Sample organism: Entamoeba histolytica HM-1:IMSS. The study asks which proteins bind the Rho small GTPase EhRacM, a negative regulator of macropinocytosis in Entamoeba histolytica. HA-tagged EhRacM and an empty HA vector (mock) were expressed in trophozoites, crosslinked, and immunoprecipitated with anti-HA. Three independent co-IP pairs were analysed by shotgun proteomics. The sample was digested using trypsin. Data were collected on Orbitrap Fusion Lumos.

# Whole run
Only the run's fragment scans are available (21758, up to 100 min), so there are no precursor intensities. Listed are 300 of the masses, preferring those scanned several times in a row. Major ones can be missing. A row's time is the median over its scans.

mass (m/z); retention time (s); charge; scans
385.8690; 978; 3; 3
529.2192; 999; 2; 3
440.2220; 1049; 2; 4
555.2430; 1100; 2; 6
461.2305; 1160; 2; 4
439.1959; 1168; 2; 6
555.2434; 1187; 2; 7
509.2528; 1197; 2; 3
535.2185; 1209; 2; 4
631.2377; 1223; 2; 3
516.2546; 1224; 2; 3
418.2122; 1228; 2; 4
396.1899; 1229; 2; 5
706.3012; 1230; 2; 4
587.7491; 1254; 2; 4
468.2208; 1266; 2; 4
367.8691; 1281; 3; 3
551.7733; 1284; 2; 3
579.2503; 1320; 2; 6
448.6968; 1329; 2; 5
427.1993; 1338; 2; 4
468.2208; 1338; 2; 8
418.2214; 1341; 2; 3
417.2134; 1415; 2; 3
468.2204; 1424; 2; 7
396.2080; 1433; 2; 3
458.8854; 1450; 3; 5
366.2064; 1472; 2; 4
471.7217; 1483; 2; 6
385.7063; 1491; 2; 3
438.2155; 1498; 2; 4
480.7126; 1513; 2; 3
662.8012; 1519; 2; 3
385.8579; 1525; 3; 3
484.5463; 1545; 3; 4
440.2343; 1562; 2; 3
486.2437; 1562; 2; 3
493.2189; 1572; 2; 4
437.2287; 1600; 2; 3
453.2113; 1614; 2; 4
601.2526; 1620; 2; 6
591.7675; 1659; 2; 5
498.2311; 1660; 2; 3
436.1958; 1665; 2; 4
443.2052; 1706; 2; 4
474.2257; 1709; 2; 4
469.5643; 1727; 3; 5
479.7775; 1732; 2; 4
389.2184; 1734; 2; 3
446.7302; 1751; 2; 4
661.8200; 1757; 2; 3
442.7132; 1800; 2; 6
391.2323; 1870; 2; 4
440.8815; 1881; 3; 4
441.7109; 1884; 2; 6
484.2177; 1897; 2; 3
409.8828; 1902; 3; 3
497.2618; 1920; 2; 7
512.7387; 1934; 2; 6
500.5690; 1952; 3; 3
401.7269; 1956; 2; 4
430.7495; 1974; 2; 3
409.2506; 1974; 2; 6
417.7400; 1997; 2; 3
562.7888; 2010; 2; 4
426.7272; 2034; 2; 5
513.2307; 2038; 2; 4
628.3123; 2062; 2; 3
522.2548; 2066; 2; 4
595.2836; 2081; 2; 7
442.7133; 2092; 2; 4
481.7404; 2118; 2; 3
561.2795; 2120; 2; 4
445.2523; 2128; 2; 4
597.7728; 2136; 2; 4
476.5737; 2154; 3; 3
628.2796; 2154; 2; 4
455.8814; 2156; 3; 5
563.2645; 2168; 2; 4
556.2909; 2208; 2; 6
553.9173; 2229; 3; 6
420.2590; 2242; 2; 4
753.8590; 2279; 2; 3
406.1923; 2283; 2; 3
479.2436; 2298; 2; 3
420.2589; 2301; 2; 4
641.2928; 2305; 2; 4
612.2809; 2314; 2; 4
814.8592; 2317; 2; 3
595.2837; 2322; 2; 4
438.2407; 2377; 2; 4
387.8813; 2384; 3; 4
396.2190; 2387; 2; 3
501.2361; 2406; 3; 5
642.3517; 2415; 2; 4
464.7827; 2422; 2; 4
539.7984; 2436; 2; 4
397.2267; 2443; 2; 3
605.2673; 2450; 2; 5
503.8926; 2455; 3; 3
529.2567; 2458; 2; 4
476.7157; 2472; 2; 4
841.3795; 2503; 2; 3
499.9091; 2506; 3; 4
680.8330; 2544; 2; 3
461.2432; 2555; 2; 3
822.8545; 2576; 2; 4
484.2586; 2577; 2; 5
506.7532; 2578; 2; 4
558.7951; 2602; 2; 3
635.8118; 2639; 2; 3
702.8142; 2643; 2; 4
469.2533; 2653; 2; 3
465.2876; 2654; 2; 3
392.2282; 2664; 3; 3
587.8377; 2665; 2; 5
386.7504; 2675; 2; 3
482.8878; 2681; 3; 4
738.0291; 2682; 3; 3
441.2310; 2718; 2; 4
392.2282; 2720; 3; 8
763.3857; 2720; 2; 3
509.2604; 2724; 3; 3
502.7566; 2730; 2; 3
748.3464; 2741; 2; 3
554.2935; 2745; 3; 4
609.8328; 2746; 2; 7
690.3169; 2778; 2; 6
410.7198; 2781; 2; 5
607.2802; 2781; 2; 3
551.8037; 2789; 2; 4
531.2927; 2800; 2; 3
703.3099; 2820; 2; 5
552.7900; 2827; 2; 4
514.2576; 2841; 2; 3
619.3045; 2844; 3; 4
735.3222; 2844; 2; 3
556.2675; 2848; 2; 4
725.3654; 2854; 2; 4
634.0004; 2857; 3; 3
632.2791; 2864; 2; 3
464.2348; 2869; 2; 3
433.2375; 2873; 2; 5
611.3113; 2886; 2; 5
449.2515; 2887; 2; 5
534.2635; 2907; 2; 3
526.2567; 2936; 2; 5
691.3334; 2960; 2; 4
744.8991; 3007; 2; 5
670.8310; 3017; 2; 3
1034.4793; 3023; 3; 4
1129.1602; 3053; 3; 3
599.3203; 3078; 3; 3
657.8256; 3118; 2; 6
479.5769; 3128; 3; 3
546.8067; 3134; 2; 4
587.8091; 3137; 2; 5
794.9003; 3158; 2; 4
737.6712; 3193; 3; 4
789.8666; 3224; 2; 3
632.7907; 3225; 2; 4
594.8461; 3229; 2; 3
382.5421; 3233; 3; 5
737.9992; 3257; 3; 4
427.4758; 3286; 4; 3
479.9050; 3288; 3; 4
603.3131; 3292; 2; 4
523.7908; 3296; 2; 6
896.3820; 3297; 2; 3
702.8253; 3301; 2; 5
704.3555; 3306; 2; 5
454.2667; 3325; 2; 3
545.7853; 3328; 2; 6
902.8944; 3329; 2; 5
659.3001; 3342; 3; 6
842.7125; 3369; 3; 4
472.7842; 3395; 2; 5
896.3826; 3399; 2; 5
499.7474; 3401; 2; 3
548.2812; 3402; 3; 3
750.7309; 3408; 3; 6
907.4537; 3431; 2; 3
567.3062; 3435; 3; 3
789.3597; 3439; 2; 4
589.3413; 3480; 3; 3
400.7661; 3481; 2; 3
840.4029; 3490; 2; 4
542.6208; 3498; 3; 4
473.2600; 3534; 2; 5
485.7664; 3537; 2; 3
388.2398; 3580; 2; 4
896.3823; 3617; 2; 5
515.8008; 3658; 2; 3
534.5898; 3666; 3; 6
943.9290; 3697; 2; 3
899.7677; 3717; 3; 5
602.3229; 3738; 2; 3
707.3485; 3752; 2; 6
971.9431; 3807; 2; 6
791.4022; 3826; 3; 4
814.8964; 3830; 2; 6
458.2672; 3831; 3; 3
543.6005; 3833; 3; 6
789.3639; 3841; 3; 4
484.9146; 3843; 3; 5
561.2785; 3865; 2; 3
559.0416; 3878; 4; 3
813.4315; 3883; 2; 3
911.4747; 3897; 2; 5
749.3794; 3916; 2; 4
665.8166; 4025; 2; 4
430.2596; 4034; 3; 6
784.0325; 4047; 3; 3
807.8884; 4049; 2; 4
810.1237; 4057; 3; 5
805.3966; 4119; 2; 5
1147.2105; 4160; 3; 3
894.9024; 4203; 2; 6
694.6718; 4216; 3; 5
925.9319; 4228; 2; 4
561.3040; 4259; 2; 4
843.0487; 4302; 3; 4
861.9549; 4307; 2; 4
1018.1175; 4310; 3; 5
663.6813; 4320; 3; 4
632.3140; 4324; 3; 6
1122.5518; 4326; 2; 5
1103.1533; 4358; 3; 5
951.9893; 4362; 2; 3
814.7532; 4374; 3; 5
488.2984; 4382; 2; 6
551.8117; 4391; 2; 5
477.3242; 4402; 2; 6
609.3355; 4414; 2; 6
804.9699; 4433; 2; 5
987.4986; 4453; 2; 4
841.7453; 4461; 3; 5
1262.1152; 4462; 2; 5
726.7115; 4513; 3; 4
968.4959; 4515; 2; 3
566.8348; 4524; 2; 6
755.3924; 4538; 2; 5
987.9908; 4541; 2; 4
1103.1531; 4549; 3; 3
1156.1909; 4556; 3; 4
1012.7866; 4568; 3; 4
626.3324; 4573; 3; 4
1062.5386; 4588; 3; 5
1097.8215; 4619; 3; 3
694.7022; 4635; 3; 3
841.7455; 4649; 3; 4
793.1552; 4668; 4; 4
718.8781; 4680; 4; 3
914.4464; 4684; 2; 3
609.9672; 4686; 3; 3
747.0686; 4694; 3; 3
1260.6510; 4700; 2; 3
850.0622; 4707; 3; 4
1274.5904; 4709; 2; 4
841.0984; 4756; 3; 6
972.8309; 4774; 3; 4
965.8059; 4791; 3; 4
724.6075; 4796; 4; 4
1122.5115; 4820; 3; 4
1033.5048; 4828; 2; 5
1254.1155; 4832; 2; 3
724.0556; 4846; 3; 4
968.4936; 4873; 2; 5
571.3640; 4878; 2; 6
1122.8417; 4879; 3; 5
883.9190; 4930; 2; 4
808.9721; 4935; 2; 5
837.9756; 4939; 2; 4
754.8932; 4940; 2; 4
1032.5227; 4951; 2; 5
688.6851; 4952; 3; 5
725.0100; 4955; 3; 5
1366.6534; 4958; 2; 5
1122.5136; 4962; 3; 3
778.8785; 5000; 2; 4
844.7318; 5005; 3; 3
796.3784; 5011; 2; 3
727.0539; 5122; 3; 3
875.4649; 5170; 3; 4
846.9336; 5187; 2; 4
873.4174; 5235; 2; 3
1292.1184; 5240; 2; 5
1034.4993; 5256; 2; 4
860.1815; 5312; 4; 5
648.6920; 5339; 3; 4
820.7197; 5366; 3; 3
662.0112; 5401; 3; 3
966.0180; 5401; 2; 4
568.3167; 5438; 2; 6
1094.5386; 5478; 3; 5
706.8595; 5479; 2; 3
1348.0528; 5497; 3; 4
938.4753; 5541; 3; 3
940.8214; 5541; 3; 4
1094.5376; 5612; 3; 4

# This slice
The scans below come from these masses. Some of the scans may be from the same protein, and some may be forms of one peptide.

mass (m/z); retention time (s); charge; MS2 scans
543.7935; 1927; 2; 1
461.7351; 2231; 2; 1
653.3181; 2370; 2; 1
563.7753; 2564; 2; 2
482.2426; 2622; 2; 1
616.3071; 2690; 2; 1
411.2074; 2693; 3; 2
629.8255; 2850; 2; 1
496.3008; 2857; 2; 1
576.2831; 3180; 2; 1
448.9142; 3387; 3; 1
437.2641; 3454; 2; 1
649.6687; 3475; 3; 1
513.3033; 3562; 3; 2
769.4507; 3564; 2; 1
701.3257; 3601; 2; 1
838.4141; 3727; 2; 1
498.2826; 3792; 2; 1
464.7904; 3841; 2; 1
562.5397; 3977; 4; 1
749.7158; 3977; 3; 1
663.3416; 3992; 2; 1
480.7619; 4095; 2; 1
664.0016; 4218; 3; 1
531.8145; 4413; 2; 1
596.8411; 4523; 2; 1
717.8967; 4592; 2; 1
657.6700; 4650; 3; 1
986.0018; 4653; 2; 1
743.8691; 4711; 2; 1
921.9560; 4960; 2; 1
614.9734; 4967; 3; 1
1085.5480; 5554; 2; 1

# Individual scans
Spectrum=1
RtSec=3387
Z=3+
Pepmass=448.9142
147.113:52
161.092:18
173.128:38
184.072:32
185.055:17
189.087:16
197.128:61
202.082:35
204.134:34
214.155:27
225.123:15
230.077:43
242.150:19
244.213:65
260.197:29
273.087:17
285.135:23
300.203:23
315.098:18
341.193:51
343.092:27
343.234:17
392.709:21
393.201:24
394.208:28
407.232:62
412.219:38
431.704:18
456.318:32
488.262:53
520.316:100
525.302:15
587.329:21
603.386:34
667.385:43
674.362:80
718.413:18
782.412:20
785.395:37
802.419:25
Fragment annotation: 147.113 [y1], 204.134 [y2], 214.155 [a2], 225.123 [b2-NH3], 242.150 [b2], 341.193 [y3], 392.709 [y7-H2O++], 393.201 [y7-NH3++], 412.219 [b4-H2O], 488.262 [y4], 525.302 [b5-H2O], 587.329 [y5], 674.362 [y6], 785.395 [y7-NH3], 802.419 [y7]
Call: QLTSLQSVFHGK
Probability: 99%
Another precursor seems to contribute: NDFLM[Oxidation]IK, 2+, precursor 448.73. Ions: 230.077 [b2], 260.197 [y2], 407.232 [y3], 520.316 [y4], 667.385 [y5], 782.412 [y6]

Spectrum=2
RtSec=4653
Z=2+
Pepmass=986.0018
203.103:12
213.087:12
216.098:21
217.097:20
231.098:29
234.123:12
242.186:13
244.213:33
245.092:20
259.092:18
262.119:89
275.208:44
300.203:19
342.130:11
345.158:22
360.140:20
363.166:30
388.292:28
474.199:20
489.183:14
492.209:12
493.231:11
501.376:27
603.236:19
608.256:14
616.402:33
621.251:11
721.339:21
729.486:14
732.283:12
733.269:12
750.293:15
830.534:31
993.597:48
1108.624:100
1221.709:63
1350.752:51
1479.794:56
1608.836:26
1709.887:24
Fragment annotation: 203.103 [int(TE-CO)], 213.087 [int(TE-H2O)], 216.098 [int(NT)], 231.098 [int(TE)], 234.123 [a2], 242.186 [int(IK)], 245.092 [b2-NH3], 259.092 [int(EE)], 262.119 [b2], 275.208 [y2], 342.130 [int(TEE-H2O)], 345.158 [b3-H2O], 360.140 [int(TEE)], 363.166 [b3], 388.292 [y3], 474.199 [b4-H2O], 489.183 [int(TEEE)], 492.209 [b4], 493.231 [int(IDYT)], 501.376 [y4], 603.236 [b5-H2O], 616.402 [y5], 621.251 [b5], 729.486 [y6], 732.283 [b6-H2O], 733.269 [b6-NH3], 750.293 [b6], 830.534 [y7], 993.597 [y8], 1108.624 [y9], 1221.709 [y10], 1350.752 [y11], 1479.794 [y12], 1608.836 [y13], 1709.887 [y14]
Call: FNTEEEIDYTIDIIKK
Probability: 99%

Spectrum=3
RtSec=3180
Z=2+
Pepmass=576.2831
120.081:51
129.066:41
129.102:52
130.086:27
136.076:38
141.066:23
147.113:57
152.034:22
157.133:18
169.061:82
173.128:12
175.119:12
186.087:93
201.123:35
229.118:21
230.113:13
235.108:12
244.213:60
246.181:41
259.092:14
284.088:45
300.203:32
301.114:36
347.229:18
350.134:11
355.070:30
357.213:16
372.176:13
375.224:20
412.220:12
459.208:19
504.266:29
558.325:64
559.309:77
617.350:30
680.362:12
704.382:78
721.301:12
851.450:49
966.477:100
Fragment annotation: 120.081 [imm F], 129.102 [y1-H2O], 130.086 [y1-NH3], 147.113 [y1], 169.061 [b2-NH3], 173.128 [int(SL-CO)], 186.087 [b2], 201.123 [int(SL)], 229.118 [int(EV)], 235.108 [int(FS)], 246.181 [y2], 259.092 [int(EE)], 284.088 [b3-NH3], 301.114 [b3], 350.134 [int(DFS)], 357.213 [y3-H2O], 372.176 [int(LEE)], 375.224 [y3], 459.208 [int(SLEE)], 504.266 [y4], 617.350 [y5], 704.382 [y6], 851.450 [y7], 966.477 [y8]
Call: GQDFSLEEVK
Probability: 99%

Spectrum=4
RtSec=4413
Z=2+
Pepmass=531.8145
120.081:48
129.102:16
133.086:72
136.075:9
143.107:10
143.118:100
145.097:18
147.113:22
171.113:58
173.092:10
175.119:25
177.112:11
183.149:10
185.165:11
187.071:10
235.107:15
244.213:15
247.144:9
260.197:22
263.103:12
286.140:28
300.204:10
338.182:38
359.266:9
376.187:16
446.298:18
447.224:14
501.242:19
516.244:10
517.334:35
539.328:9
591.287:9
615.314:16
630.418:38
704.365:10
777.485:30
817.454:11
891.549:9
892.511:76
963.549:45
Fragment annotation: 120.081 [imm F], 129.102 [y1-H2O], 143.118 [a2], 147.113 [y1], 171.113 [b2], 187.071 [int(AD)], 235.107 [int(DF-CO)], 260.197 [y2], 263.103 [int(DF)], 286.140 [b3], 359.266 [y3], 376.187 [int(DFL)], 446.298 [y4], 447.224 [int(ADFL)], 517.334 [y5], 630.418 [y6], 704.365 [b7], 777.485 [y7], 892.511 [y8], 963.549 [y9]
Call: VADFLASVIK
Probability: 99%

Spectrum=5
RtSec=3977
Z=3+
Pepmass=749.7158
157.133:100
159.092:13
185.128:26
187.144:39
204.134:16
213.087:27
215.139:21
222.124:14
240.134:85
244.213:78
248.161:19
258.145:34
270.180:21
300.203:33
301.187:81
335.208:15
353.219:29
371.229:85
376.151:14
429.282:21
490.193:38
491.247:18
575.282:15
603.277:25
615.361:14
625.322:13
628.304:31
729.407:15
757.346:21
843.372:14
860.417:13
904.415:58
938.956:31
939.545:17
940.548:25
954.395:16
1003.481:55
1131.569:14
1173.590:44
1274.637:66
Fragment annotation: 187.144 [int(IT-CO)], 213.087 [int(PD)], 215.139 [int(IT)], 240.134 [b2-H2O], 248.161 [y2], 258.145 [b2], 270.180 [int(GIV)], 353.219 [b3-H2O], 371.229 [b3], 376.151 [int(PDY)], 490.193 [int(PDYN)], 491.247 [y4], 603.277 [int(PDYNI)], 628.304 [y5], 757.346 [y6], 860.417 [b7], 904.415 [y7], 938.956 [y16++], 1003.481 [y8], 1131.569 [b10], 1173.590 [y10], 1274.637 [y11]
Call: EKLPDYNITGIVFEHNETK
Probability: 99%

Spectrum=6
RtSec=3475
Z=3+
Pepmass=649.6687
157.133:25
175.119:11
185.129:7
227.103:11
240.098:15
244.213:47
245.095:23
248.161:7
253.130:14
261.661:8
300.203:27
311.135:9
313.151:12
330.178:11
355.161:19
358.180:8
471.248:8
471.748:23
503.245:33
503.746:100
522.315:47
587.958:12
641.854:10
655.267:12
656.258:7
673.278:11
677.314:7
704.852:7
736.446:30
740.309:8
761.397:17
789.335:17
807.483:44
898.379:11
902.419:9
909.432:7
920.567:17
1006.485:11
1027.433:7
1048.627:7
Fragment annotation: 175.119 [y1], 240.098 [b2-NH3], 261.661 [y4++], 311.135 [b3-NH3], 355.161 [int(PEQ)], 522.315 [y4], 655.267 [b6-H2O], 656.258 [b6-NH3], 673.278 [b6], 736.446 [y6], 807.483 [y7], 920.567 [y8], 1027.433 [b9], 1048.627 [y9]
Call: QQAEDTPEQIATIPHLR
Probability: 90%

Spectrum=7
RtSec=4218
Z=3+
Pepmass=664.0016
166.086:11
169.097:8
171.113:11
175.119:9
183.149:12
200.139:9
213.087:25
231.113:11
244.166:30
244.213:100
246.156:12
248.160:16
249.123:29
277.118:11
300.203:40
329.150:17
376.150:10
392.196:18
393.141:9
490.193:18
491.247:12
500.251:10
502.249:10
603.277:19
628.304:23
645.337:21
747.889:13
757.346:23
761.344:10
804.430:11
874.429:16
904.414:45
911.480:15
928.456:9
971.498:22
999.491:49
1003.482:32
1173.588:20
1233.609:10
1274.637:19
Compared with scan 5, this peptide measures about 257.14 Da lighter. The peaks in common include that scan's y2, y4, y5, y6, y7, y8, y10 and y11. Shifted by that mass: scan 5's b7 to 603.277 (b5 here), b10 to 874.429 (b8 here).
Fragment annotation: 183.149 [a2], 248.160 [y2], 376.150 [int(PDY)], 393.141 [int(DYN)], 490.193 [int(PDYN)], 491.247 [y4], 502.249 [y8++], 603.277 [b5], 628.304 [y5], 757.346 [y6], 874.429 [b8], 904.414 [y7], 1003.482 [y8], 1173.588 [y10], 1274.637 [y11]
Call: LPDYNITGIVFEHNETK
Probability: 99%

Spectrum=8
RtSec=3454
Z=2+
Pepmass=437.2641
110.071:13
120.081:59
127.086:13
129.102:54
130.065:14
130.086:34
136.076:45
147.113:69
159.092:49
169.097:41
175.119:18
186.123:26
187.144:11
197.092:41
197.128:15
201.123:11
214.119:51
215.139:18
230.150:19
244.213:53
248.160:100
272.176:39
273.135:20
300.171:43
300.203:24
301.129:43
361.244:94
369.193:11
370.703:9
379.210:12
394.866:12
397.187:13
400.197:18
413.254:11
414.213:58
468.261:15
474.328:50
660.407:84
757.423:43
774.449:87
Fragment annotation: 129.102 [y1-H2O], 130.086 [y1-NH3], 147.113 [y1], 159.092 [imm W], 186.123 [a2], 187.144 [int(IT-CO)], 197.092 [b2-NH3], 197.128 [int(IT-H2O)], 214.119 [b2], 215.139 [int(IT)], 230.150 [y2-H2O], 248.160 [y2], 272.176 [int(WI-CO)], 273.135 [int(NW-CO)], 300.171 [int(WI)], 301.129 [int(NW)], 361.244 [y3], 400.197 [b3], 413.254 [int(WII)], 414.213 [int(NWI)], 474.328 [y4], 660.407 [y5], 757.423 [y6-NH3], 774.449 [y6]
Call: VNWIITK
Probability: 99%

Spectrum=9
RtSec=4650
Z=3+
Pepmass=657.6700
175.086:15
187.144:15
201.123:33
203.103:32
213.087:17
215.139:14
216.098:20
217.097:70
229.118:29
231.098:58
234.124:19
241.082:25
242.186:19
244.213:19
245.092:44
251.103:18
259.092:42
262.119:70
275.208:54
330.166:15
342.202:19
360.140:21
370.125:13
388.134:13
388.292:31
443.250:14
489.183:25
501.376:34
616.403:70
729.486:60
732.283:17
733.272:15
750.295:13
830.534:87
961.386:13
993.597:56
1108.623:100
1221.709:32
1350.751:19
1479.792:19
The same neutral mass as scan 2, in a different charge state and at about the same time. Recurring here: that scan's y5, y6, y7, y8, y9, y10, y11 and y12.
Fragment annotation: 187.144 [int(TI-CO)], 201.123 [int(ID-CO)], 203.103 [int(TE-CO)], 213.087 [int(TE-H2O)], 215.139 [int(TI)], 216.098 [int(NT)], 229.118 [int(ID)], 231.098 [int(TE)], 234.124 [a2], 241.082 [int(EE-H2O)], 242.186 [int(IK)], 245.092 [b2-NH3], 259.092 [int(EE)], 262.119 [b2], 275.208 [y2], 330.166 [int(TID)], 342.202 [int(IDI)], 360.140 [int(TEE)], 370.125 [int(EEE-H2O)], 388.134 [int(EEE)], 388.292 [y3], 443.250 [int(TIDI)], 489.183 [int(TEEE)], 501.376 [y4], 616.403 [y5], 729.486 [y6], 732.283 [b6-H2O], 733.272 [b6-NH3], 750.295 [b6], 830.534 [y7], 961.386 [b8-NH3], 993.597 [y8], 1108.623 [y9], 1221.709 [y10], 1350.751 [y11], 1479.792 [y12]
Call: FNTEEEIDYTIDIIKK
Probability: 99%

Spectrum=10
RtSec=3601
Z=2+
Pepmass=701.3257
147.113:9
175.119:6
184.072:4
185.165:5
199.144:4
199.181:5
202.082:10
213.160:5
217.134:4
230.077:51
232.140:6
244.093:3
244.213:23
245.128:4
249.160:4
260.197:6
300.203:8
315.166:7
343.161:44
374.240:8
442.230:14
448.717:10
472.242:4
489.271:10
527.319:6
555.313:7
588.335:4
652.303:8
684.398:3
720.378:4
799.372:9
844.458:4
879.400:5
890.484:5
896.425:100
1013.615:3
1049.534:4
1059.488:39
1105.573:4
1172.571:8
Fragment annotation: 175.119 [y1], 202.082 [a2], 217.134 [int(PF-CO)], 230.077 [b2], 232.140 [y2], 245.128 [int(PF)], 315.166 [a3], 343.161 [b3], 448.717 [y7++], 652.303 [y5], 799.372 [y6], 879.400 [y7-NH3], 896.425 [y7], 1059.488 [y8], 1172.571 [y9]
Call: NDIYPFYQEGR
Probability: 99%

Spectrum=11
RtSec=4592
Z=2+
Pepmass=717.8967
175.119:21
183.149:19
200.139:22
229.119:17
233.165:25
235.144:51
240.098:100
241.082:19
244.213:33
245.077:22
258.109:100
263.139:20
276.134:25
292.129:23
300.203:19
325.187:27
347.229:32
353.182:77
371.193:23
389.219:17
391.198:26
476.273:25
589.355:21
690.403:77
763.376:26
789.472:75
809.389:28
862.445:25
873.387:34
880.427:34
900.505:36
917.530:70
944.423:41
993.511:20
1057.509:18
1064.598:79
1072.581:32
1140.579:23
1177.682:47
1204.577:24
Fragment annotation: 240.098 [b2-H2O], 241.082 [b2-NH3], 258.109 [b2], 276.134 [int(FQ)], 347.229 [y3], 353.182 [b3-H2O], 371.193 [b3], 389.219 [int(QLF)], 476.273 [y4], 589.355 [y5], 690.403 [y6], 789.472 [y7], 900.505 [y8-NH3], 917.530 [y8], 1064.598 [y9], 1177.682 [y10]
Call: EQLFQVTLESLK
Probability: 99%
Another precursor seems to contribute: VYQVIDEVFLAGEVM[Oxidation]EHR, 3+, precursor 717.36. Ions: 175.119 [y1], 263.139 [b2], 391.198 [b3], 873.387 [y7], 944.423 [y8], 1057.509 [y9], 1204.577 [y10]

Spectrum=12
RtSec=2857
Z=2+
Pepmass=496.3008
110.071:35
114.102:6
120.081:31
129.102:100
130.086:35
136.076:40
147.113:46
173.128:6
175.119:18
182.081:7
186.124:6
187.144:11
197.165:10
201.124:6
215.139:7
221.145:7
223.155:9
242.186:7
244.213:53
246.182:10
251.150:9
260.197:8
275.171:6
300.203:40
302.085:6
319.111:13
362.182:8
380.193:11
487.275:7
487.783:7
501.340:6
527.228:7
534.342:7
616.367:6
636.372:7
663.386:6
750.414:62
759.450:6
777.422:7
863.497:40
Fragment annotation: 120.081 [imm F], 175.119 [y1], 242.186 [b2], 487.783 [p-NH3++], 534.342 [y4], 663.386 [y5], 750.414 [y6], 863.497 [y7]
Call: KLSEFIVR
Probability: 90%

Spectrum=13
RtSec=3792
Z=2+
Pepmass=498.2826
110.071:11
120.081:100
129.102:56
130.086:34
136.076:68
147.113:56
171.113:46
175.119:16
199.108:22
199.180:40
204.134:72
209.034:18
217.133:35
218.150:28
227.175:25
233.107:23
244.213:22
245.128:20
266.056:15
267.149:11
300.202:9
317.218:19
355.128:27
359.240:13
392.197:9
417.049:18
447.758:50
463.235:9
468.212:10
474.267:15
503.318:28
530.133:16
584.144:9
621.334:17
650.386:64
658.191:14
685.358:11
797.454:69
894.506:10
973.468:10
Fragment annotation: 120.081 [imm F], 129.102 [y1-H2O], 130.086 [y1-NH3], 147.113 [y1], 171.113 [a2], 199.108 [b2], 217.133 [int(PF-CO)], 218.150 [y2], 245.128 [int(PF)], 317.218 [y3], 392.197 [int(PFF)], 447.758 [y8++], 503.318 [y5], 650.386 [y6], 797.454 [y7], 894.506 [y8]
Call: TPFFSVVAK
Probability: 99%

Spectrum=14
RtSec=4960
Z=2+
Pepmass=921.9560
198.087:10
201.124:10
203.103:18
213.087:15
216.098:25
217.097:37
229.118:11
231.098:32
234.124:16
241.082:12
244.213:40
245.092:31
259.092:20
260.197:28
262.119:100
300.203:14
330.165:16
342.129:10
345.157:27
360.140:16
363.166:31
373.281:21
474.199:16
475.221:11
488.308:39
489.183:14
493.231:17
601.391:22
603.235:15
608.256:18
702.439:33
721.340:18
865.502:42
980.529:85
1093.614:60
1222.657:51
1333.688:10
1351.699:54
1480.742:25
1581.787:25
Compared with scan 9, this peptide measures about 128.09 Da lighter. The peaks in common include that scan's b2. Moved by the same mass: scan 9's y3 to 260.197 (y2 here), y4 to 373.281 (y3 here), y5 to 488.308 (y4 here), y6 to 601.391 (y5 here), y7 to 702.439 (y6 here).
Fragment annotation: 198.087 [int(NT-H2O)], 201.124 [int(ID-CO)], 203.103 [int(TE-CO)], 213.087 [int(TE-H2O)], 216.098 [int(NT)], 229.118 [int(ID)], 231.098 [int(TE)], 234.124 [a2], 241.082 [int(EE-H2O)], 245.092 [b2-NH3], 259.092 [int(EE)], 260.197 [y2], 262.119 [b2], 330.165 [int(TID)], 342.129 [int(TEE-H2O)], 345.157 [b3-H2O], 360.140 [int(TEE)], 363.166 [b3], 373.281 [y3], 474.199 [b4-H2O], 488.308 [y4], 489.183 [int(TEEE)], 493.231 [int(IDYT)], 601.391 [y5], 603.235 [b5-H2O], 702.439 [y6], 865.502 [y7], 980.529 [y8], 1093.614 [y9], 1222.657 [y10], 1333.688 [y11-H2O], 1351.699 [y11], 1480.742 [y12], 1581.787 [y13]
Call: FNTEEEIDYTIDIIK
Probability: 99%

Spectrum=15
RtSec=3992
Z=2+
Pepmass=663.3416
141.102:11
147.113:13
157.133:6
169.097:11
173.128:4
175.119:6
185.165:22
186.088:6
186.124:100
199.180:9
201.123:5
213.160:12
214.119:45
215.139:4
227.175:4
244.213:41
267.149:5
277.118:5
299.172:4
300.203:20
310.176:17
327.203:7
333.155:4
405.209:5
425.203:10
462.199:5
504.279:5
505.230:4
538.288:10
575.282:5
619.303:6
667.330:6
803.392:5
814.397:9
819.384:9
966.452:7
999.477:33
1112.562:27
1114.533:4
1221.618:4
Fragment annotation: 147.113 [y1], 185.165 [int(VI-CO)], 186.088 [int(GQ)], 186.124 [a2], 213.160 [int(VI)], 214.119 [b2], 277.118 [int(FE)], 299.172 [int(IGQ)], 310.176 [y2], 327.203 [b3], 333.155 [int(GQF)], 425.203 [y3], 462.199 [int(GQFE)], 505.230 [int(FEID)], 538.288 [y4], 667.330 [y5], 814.397 [y6], 999.477 [y8], 1112.562 [y9]
Call: NVIGQFEIDYK
Probability: 99%

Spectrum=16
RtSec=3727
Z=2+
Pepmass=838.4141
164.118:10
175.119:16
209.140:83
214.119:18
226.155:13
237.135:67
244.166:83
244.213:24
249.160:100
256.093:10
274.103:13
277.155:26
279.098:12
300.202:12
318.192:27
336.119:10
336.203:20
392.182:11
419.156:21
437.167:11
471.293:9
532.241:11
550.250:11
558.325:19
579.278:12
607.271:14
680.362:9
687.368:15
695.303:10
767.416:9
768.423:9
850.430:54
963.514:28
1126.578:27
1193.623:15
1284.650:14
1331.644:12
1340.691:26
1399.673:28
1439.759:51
Fragment annotation: 226.155 [y2-H2O], 244.166 [y2], 249.160 [a2], 256.093 [int(DGT-H2O)], 274.103 [int(DGT)], 277.155 [b2], 279.098 [int(YD)], 336.119 [int(YDG)], 392.182 [b3], 437.167 [int(YDGT)], 471.293 [y5], 532.241 [b5-H2O], 550.250 [b5], 558.325 [y6], 687.368 [y7], 695.303 [b6-H2O], 850.430 [y8], 963.514 [y9], 1126.578 [y10], 1284.650 [y12], 1399.673 [y13]
Call: LYDGTYIYESGGIPK
Probability: 99%

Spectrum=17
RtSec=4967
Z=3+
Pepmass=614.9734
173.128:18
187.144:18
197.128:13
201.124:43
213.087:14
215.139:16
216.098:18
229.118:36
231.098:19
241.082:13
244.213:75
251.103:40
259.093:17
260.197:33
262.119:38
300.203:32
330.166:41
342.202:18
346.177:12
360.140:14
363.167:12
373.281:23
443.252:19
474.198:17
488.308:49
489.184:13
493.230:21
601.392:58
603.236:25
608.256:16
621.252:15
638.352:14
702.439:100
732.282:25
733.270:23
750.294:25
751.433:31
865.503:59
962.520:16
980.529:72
Same neutral mass as scan 14, at another charge and at about the same time. The peaks in common include that scan's b3, y2, y3, y4, y5, y6, y7 and y8.
Fragment annotation: 187.144 [y3++], 197.128 [int(TI-H2O)], 201.124 [int(ID-CO)], 213.087 [int(TE-H2O)], 215.139 [int(TI)], 216.098 [int(NT)], 229.118 [int(ID)], 231.098 [int(TE)], 241.082 [int(EE-H2O)], 259.093 [int(EE)], 260.197 [y2], 262.119 [b2], 330.166 [int(TID)], 342.202 [int(IDI)], 360.140 [int(TEE)], 363.167 [b3], 373.281 [y3], 443.252 [int(TIDI)], 474.198 [b4-H2O], 488.308 [y4], 489.184 [int(TEEE)], 493.230 [int(IDYT)], 601.392 [y5], 603.236 [b5-H2O], 621.252 [b5], 702.439 [y6], 732.282 [b6-H2O], 733.270 [b6-NH3], 750.294 [b6], 865.503 [y7], 962.520 [y8-H2O], 980.529 [y8]
Call: FNTEEEIDYTIDIIK
Probability: 99%

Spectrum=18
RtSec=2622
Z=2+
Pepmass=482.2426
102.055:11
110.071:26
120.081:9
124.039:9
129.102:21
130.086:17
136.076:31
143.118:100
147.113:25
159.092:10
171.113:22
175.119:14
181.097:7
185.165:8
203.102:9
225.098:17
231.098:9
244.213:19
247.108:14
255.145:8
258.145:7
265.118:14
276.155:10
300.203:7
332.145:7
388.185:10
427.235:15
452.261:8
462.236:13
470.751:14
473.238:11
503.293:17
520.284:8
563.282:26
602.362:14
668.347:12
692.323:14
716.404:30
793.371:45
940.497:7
Fragment annotation: 102.055 [imm E], 129.102 [y1-H2O], 130.086 [y1-NH3], 143.118 [a2], 147.113 [y1], 159.092 [imm W], 171.113 [b2], 203.102 [int(TE-CO)], 231.098 [int(TE)], 258.145 [y2-H2O], 276.155 [y2], 332.145 [int(TET)], 388.185 [y6-H2O++], 462.236 [y3], 473.238 [p-H2O++], 563.282 [y4], 692.323 [y5], 793.371 [y6]
Call: GLTETWEK
Probability: 99%

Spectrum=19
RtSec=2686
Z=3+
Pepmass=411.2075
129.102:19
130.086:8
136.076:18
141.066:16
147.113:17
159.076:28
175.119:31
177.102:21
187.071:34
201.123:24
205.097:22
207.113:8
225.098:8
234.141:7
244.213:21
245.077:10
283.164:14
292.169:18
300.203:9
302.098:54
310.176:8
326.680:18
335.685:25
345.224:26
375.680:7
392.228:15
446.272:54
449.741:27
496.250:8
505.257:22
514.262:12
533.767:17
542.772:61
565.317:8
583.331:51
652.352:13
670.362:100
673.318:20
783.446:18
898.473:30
Fragment annotation: 141.066 [int(TG-H2O)], 159.076 [int(TG)], 175.119 [y1], 177.102 [a2], 187.071 [int(GE)], 201.123 [int(LS)], 205.097 [b2], 225.098 [int(SH)], 245.077 [int(ED)], 283.164 [y5-H2O++], 292.169 [y5++], 302.098 [int(GED)], 326.680 [y6-H2O++], 335.685 [y6++], 345.224 [y3], 392.228 [y7++], 446.272 [y4], 449.741 [y8++], 505.257 [y9-H2O++], 514.262 [y9++], 533.767 [y10-H2O++], 542.772 [y10++], 565.317 [y5-H2O], 583.331 [y5], 652.352 [y6-H2O], 670.362 [y6], 783.446 [y7], 898.473 [y8]
Call: FGEDLSHTGIR
Probability: 99%

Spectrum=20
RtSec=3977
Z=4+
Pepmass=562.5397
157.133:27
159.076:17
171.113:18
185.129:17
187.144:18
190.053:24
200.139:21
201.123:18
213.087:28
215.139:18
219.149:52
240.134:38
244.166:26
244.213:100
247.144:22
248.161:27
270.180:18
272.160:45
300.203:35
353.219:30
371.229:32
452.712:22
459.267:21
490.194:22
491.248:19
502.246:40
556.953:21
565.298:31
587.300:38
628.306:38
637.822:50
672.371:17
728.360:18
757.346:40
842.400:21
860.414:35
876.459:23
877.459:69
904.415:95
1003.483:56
Same neutral mass as scan 5, at another charge and at about the same time. The peaks in common include that scan's b3, b7, y2, y4, y5, y6, y7 and y8.
Fragment annotation: 159.076 [int(TG)], 171.113 [int(GI)], 187.144 [int(IT-CO)], 213.087 [int(PD)], 215.139 [int(IT)], 219.149 [int(VF-CO)], 240.134 [b2-H2O], 247.144 [int(VF)], 248.161 [y2], 270.180 [int(GIV)], 272.160 [int(ITG)], 353.219 [b3-H2O], 371.229 [b3], 452.712 [y7++], 490.194 [int(PDYN)], 491.248 [y4], 502.246 [y8++], 565.298 [b5-H2O], 587.300 [y10++], 628.306 [y5], 637.822 [y11++], 672.371 [b12++], 728.360 [b6-H2O], 757.346 [y6], 842.400 [b7-H2O], 860.414 [b7], 904.415 [y7], 1003.483 [y8]
Call: EKLPDYNITGIVFEHNETK
Probability: 99%

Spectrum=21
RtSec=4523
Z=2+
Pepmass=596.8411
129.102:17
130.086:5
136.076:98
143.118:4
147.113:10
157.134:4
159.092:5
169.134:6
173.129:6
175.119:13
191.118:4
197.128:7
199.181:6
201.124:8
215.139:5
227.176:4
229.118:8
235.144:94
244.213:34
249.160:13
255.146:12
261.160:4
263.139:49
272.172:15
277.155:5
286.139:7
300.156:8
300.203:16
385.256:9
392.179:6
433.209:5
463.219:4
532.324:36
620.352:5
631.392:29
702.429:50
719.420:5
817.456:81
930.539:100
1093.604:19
Fragment annotation: 136.076 [imm Y], 175.119 [y1], 201.124 [int(LD-CO)], 229.118 [int(LD)], 235.144 [a2], 249.160 [int(YL-CO)], 255.146 [y2-NH3], 261.160 [int(FL)], 263.139 [b2], 272.172 [y2], 277.155 [int(YL)], 286.139 [int(DAV)], 300.156 [int(LDA)], 385.256 [y3], 392.179 [int(YLD)], 433.209 [int(DAVF)], 463.219 [int(YLDA)], 532.324 [y4], 631.392 [y5], 702.429 [y6], 817.456 [y7], 930.539 [y8], 1093.604 [y9]
Call: VYLDAVFLPR
Probability: 99%

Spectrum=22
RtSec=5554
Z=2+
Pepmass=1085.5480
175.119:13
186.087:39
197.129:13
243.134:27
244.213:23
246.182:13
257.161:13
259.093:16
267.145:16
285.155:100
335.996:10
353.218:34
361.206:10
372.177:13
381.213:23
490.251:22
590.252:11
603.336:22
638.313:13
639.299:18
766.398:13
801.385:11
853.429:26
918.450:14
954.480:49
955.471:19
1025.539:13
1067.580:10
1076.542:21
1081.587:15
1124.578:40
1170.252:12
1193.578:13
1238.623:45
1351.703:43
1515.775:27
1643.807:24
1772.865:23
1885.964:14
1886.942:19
Fragment annotation: 186.087 [b2], 243.134 [int(IE)], 246.182 [y2], 257.161 [a3], 259.093 [int(EE)], 267.145 [b3-H2O], 285.155 [b3], 361.206 [y3], 372.177 [int(IEE)], 381.213 [b4-NH3], 490.251 [y4], 603.336 [y5], 638.313 [b6-H2O], 639.299 [b6-NH3], 766.398 [y6], 801.385 [b7-H2O], 853.429 [y7], 954.480 [y8], 1067.580 [y9], 1076.542 [p-H2O++], 1124.578 [y10], 1238.623 [y11], 1351.703 [y12], 1643.807 [y14], 1772.865 [y15], 1885.964 [y16]
Call: QGVIEEYLNGITSYLEDVK
Probability: 99%

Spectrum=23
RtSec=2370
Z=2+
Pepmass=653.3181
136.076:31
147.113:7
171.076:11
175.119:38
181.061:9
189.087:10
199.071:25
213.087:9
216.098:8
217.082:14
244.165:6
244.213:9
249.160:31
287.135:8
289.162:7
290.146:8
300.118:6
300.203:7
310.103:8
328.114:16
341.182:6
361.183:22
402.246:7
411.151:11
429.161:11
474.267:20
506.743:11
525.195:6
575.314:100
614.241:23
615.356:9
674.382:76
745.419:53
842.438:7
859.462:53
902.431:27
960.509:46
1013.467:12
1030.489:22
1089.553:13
Fragment annotation: 175.119 [y1], 189.087 [a2], 199.071 [b2-H2O], 216.098 [int(TN)], 217.082 [b2], 287.135 [int(TNA)], 290.146 [y2], 328.114 [b3-H2O], 361.183 [y3], 429.161 [b4-H2O], 474.267 [y4], 575.314 [y5], 614.241 [b6-H2O], 674.382 [y6], 745.419 [y7], 842.438 [y8-NH3], 859.462 [y8], 960.509 [y9], 1089.553 [y10]
Call: ESETNAVTLADR
Probability: 99%

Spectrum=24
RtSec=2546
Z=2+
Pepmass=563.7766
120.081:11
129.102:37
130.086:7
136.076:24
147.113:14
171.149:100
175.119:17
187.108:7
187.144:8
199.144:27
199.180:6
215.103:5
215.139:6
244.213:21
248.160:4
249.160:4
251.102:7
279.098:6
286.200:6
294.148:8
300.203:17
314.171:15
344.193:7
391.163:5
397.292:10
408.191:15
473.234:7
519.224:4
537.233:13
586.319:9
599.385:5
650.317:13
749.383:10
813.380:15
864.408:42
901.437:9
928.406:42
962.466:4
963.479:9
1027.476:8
Fragment annotation: 129.102 [y1-H2O], 130.086 [y1-NH3], 136.076 [imm Y], 147.113 [y1], 171.149 [a2], 187.108 [int(VD-CO)], 199.144 [b2], 215.103 [int(VD)], 251.102 [int(DY-CO)], 279.098 [int(DY)], 294.148 [y2], 314.171 [b3], 344.193 [y3-CH4SO], 391.163 [y3-NH3], 408.191 [y3], 473.234 [y4-CH4SO], 519.224 [y4-H2O], 537.233 [y4], 586.319 [y5-CH4SO], 650.317 [y5], 749.383 [y6-CH4SO], 813.380 [y6], 864.408 [y7-CH4SO], 928.406 [y7], 963.479 [y8-CH4SO], 1027.476 [y8]
Call: VVDYLENM[Oxidation]K
Probability: 99%

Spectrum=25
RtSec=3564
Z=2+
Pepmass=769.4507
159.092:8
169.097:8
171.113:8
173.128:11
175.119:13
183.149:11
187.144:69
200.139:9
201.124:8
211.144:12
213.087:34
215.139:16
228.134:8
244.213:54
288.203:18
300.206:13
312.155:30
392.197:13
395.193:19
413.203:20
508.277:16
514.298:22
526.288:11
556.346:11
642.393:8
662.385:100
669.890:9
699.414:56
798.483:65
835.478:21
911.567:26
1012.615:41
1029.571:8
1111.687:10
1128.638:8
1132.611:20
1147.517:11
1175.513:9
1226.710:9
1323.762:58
Fragment annotation: 173.128 [int(VT-CO)], 175.119 [y1], 183.149 [int(IP-CO)], 187.144 [a2], 201.124 [int(VT)], 211.144 [int(IP)], 213.087 [int(PD)], 215.139 [b2], 288.203 [y2], 312.155 [int(PDV)], 413.203 [int(PDVT)], 508.277 [b5-H2O], 514.298 [y4], 526.288 [b5], 556.346 [y10++], 642.393 [y5], 662.385 [y12++], 699.414 [y6], 798.483 [y7], 911.567 [y8], 1012.615 [y9], 1111.687 [y10], 1226.710 [y11], 1323.762 [y12]
Call: TIPDVTIVGKPELR
Probability: 99%

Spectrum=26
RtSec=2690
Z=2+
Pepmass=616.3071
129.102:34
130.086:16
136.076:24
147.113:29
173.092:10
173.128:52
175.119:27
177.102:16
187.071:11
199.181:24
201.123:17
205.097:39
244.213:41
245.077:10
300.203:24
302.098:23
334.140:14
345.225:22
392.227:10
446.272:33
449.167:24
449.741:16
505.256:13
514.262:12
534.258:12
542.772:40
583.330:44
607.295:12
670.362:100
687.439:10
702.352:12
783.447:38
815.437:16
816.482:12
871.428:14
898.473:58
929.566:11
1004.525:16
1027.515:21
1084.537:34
Same neutral mass as scan 19, in a different charge state and at about the same time. Recurring here: that scan's y5, y6, y7, y7++, y8, y8++, y9++ and y10++.
Fragment annotation: 173.128 [int(LS-CO)], 175.119 [y1], 177.102 [a2], 187.071 [int(GE)], 201.123 [int(LS)], 205.097 [b2], 245.077 [int(ED)], 302.098 [int(GED)], 334.140 [b3], 345.225 [y3], 392.227 [y7++], 446.272 [y4], 449.167 [b4], 449.741 [y8++], 505.256 [y9-H2O++], 514.262 [y9++], 534.258 [y10-NH3++], 542.772 [y10++], 583.330 [y5], 670.362 [y6], 783.447 [y7], 898.473 [y8], 1027.515 [y9], 1084.537 [y10]
Call: FGEDLSHTGIR
Probability: 99%

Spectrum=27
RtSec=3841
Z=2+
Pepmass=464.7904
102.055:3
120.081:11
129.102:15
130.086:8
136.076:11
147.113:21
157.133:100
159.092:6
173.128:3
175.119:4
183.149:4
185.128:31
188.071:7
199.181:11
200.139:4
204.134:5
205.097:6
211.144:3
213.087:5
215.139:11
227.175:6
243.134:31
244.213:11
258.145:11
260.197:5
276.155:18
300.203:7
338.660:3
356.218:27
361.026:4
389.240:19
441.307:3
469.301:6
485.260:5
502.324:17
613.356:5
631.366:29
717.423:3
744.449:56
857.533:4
Fragment annotation: 102.055 [imm E], 129.102 [y1-H2O], 130.086 [y1-NH3], 147.113 [y1], 157.133 [a2], 185.128 [b2], 199.181 [int(LL-CO)], 215.139 [int(LE-CO)], 227.175 [int(LL)], 243.134 [int(LE)], 258.145 [y2-H2O], 276.155 [y2], 356.218 [int(LLE)], 389.240 [y3], 469.301 [int(LLEI)], 485.260 [int(EIIE)], 502.324 [y4], 613.356 [y5-H2O], 631.366 [y5], 744.449 [y6], 857.533 [y7]
Call: ALLEIIEK
Probability: 99%

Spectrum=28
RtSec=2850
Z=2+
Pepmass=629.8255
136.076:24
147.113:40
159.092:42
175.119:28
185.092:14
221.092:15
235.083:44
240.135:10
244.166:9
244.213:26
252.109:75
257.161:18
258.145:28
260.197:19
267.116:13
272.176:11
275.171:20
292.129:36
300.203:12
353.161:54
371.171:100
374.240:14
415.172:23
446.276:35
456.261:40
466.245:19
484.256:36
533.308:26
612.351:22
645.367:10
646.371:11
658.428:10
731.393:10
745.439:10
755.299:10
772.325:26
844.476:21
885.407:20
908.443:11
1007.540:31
Fragment annotation: 136.076 [imm Y], 147.113 [y1], 235.083 [b2-NH3], 252.109 [b2], 257.161 [y2-H2O], 258.145 [y2-NH3], 275.171 [y2], 374.240 [y3], 415.172 [b3], 731.393 [y6], 755.299 [b6-NH3], 772.325 [b6], 844.476 [y7], 885.407 [b7], 1007.540 [y8]
Call: NHYLEDIVQK
Probability: 99%

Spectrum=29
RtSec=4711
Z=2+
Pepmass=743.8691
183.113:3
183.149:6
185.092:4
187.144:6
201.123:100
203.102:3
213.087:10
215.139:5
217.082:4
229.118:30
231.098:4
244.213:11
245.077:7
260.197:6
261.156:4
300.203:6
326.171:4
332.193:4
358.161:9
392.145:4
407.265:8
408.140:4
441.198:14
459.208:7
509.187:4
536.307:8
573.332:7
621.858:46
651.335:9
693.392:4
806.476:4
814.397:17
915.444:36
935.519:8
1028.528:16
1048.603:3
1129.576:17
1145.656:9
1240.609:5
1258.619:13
Fragment annotation: 187.144 [int(TL-CO)], 201.123 [a2], 203.102 [int(ET-CO)], 213.087 [int(ET-H2O)], 215.139 [int(TL)], 229.118 [b2], 231.098 [int(ET)], 260.197 [y2], 358.161 [b3], 392.145 [int(DEF)], 407.265 [y3], 408.140 [int(YDE)], 441.198 [b4-H2O], 459.208 [b4], 509.187 [int(TYDE)], 536.307 [y4], 651.335 [y5], 814.397 [y6], 915.444 [y7], 1028.528 [y8], 1129.576 [y9], 1240.609 [y10-H2O], 1258.619 [y10]
Call: DIETLTYDEFLK
Probability: 99%
Another precursor seems to contribute: DEPPIEIFTIAGGK, 2+, precursor 743.89. Ions: 245.077 [b2], 261.156 [y3], 332.193 [y4], 693.392 [y7], 806.476 [y8], 935.519 [y9], 1048.603 [y10], 1145.656 [y11]

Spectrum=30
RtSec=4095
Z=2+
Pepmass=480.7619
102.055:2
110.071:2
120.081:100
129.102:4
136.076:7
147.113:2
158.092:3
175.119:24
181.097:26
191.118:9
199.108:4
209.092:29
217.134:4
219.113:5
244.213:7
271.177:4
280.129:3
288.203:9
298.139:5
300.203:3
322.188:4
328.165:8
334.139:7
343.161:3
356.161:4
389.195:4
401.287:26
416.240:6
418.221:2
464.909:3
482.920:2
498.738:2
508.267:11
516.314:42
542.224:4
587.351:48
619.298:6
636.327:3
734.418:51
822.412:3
Fragment annotation: 102.055 [a1], 120.081 [imm F], 158.092 [y1-NH3], 175.119 [y1], 191.118 [int(FA-CO)], 199.108 [a2], 209.092 [b2-H2O], 219.113 [int(FA)], 271.177 [y2-NH3], 288.203 [y2], 334.139 [int(FAD)], 356.161 [b3-H2O], 401.287 [y3], 416.240 [y7++], 516.314 [y4], 542.224 [b5-H2O], 587.351 [y5], 734.418 [y6]
Call: EPFADLLR
Probability: 99%

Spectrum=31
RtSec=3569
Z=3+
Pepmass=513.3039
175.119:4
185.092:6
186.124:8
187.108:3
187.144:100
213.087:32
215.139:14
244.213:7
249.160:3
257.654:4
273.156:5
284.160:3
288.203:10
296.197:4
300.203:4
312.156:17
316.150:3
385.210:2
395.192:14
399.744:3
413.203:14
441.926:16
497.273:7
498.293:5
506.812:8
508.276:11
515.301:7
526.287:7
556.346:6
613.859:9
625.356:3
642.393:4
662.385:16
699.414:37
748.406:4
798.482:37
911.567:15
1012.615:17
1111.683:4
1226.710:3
The same neutral mass as scan 25, at another charge and at about the same time. The peaks in common include that scan's y6, y7, y8, y9, y10, y10++, y11 and y12++.
Fragment annotation: 175.119 [y1], 185.092 [int(PD-CO)], 186.124 [int(GK)], 187.144 [a2], 213.087 [int(PD)], 215.139 [b2], 257.654 [y4++], 288.203 [y2], 312.156 [int(PDV)], 316.150 [int(DVT)], 399.744 [y7++], 413.203 [int(PDVT)], 441.926 [y12+++], 497.273 [y4-NH3], 498.293 [y9-NH3++], 506.812 [y9++], 508.276 [b5-H2O], 526.287 [b5], 556.346 [y10++], 613.859 [y11++], 625.356 [int(PDVTIV)], 642.393 [y5], 662.385 [y12++], 699.414 [y6], 798.482 [y7], 911.567 [y8], 1012.615 [y9], 1111.683 [y10], 1226.710 [y11]
Call: TIPDVTIVGKPELR
Probability: 99%

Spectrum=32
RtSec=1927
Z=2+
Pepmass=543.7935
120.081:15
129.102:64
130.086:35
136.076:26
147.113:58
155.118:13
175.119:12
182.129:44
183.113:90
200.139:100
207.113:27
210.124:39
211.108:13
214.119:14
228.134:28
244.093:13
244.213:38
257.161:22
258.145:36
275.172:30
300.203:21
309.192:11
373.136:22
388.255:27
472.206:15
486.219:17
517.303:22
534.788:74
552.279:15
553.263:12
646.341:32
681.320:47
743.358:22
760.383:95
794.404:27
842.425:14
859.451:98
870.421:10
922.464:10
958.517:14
Fragment annotation: 129.102 [y1-H2O], 130.086 [y1-NH3], 147.113 [y1], 200.139 [a2], 210.124 [b2-H2O], 211.108 [b2-NH3], 214.119 [int(VN)], 228.134 [b2], 244.093 [int(NE)], 257.161 [y2-H2O], 258.145 [y2-NH3], 275.172 [y2], 309.192 [b3-H2O], 373.136 [int(NEE)], 388.255 [y3], 472.206 [int(VNEE)], 486.219 [int(NEEL)], 517.303 [y4], 534.788 [p-H2O++], 552.279 [b5-H2O], 553.263 [b5-NH3], 646.341 [y5], 681.320 [b6-H2O], 743.358 [y6-NH3], 760.383 [y6], 794.404 [b7-H2O], 842.425 [y7-NH3], 859.451 [y7], 922.464 [b8-H2O], 958.517 [y8]
Call: QVVNEELQK
Probability: 99%

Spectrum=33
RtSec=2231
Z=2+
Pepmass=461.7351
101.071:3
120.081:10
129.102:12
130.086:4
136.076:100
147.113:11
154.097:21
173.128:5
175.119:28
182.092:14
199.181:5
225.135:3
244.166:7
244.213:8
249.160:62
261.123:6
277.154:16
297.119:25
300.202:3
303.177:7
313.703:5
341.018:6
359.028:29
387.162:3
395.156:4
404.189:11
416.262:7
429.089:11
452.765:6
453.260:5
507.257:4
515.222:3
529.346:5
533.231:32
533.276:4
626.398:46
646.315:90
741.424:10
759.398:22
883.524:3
Fragment annotation: 136.076 [imm Y], 175.119 [y1], 249.160 [a2], 277.154 [b2], 387.162 [y3-NH3], 404.189 [y3], 515.222 [y4-H2O], 533.231 [y4], 646.315 [y5], 759.398 [y6]
Call: YLIENDR
Probability: 99%

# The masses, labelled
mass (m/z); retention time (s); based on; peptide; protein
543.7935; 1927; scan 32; QVVNEELQK; Zn-dependent peptidase, putative (C4LZH9)
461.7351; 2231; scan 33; YLIENDR; Zn-dependent peptidase, putative (C4LZH9)
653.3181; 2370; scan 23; ESETNAVTLADR; Zn-dependent peptidase, putative (C4LZH9)
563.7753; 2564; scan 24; VVDYLENM[Oxidation]K; Zn-dependent peptidase, putative (C4LZH9)
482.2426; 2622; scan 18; GLTETWEK; Zn-dependent peptidase, putative (C4LZH9)
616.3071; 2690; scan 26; FGEDLSHTGIR; cysteine desulfurase (A0A8U0WPM8)
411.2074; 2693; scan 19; FGEDLSHTGIR; cysteine desulfurase (A0A8U0WPM8)
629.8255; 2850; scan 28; NHYLEDIVQK; Zn-dependent peptidase, putative (C4LZH9)
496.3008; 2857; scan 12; KLSEFIVR; Zn-dependent peptidase, putative (C4LZH9)
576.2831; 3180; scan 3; GQDFSLEEVK; Zn-dependent peptidase, putative (C4LZH9)
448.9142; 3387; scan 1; QLTSLQSVFHGK; Zn-dependent peptidase, putative (C4LZH9)
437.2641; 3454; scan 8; VNWIITK; Zn-dependent peptidase, putative (C4LZH9)
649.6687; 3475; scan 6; QQAEDTPEQIATIPHLR; Zn-dependent peptidase, putative (C4LZH9)
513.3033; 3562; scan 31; TIPDVTIVGKPELR; cysteine desulfurase (A0A8U0WPM8)
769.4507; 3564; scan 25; TIPDVTIVGKPELR; cysteine desulfurase (A0A8U0WPM8)
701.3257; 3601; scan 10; NDIYPFYQEGR; Zn-dependent peptidase, putative (C4LZH9)
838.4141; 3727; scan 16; LYDGTYIYESGGIPK; Zn-dependent peptidase, putative (C4LZH9)
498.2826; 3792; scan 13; TPFFSVVAK; Zn-dependent peptidase, putative (C4LZH9)
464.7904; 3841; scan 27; ALLEIIEK; Zn-dependent peptidase, putative (C4LZH9)
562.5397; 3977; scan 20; EKLPDYNITGIVFEHNETK; Zn-dependent peptidase, putative (C4LZH9)
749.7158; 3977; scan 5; EKLPDYNITGIVFEHNETK; Zn-dependent peptidase, putative (C4LZH9)
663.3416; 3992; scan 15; NVIGQFEIDYK; Zn-dependent peptidase, putative (C4LZH9)
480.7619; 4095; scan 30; EPFADLLR; Zn-dependent peptidase, putative (C4LZH9)
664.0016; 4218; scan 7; LPDYNITGIVFEHNETK; Zn-dependent peptidase, putative (C4LZH9)
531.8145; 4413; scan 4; VADFLASVIK; Zn-dependent peptidase, putative (C4LZH9)
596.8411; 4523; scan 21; VYLDAVFLPR; Zn-dependent peptidase, putative (C4LZH9)
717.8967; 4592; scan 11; EQLFQVTLESLK; Zn-dependent peptidase, putative (C4LZH9)
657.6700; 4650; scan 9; FNTEEEIDYTIDIIKK; cysteine desulfurase (A0A8U0WPM8)
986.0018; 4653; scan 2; FNTEEEIDYTIDIIKK; cysteine desulfurase (A0A8U0WPM8)
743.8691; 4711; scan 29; DIETLTYDEFLK; Zn-dependent peptidase, putative (C4LZH9)
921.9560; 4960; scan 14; FNTEEEIDYTIDIIK; cysteine desulfurase (A0A8U0WPM8)
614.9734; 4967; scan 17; FNTEEEIDYTIDIIK; cysteine desulfurase (A0A8U0WPM8)
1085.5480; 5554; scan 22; QGVIEEYLNGITSYLEDVK; Zn-dependent peptidase, putative (C4LZH9)

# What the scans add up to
- Scans 1, 3, 4, 5, 6, 7, 8, 10, 11, 12, 13, 15, 16, 18, 20, 21, 22, 23, 24, 27, 28, 29, 30, 32 and 33: 24 peptides of Zn-dependent peptidase, putative (EHI_124430, C4LZH9). These scans cover residues 10-28, 76-83, 117-126, 129-139, 161-172, 178-204, 322-341, 353-361, 418-424, 431-447, 458-465, 497-513, 521-530, 564-573, 657-664, 688-706, 752-763, 809-816, 862-870 and 917-928 of its 969 residues.
- Scans 2, 9, 14, 17, 19, 25, 26 and 31: 4 peptides of cysteine desulfurase (EHI_136380, A0A8U0WPM8). These scans cover residues 283-296, 346-356 and 362-377 of its 390 residues.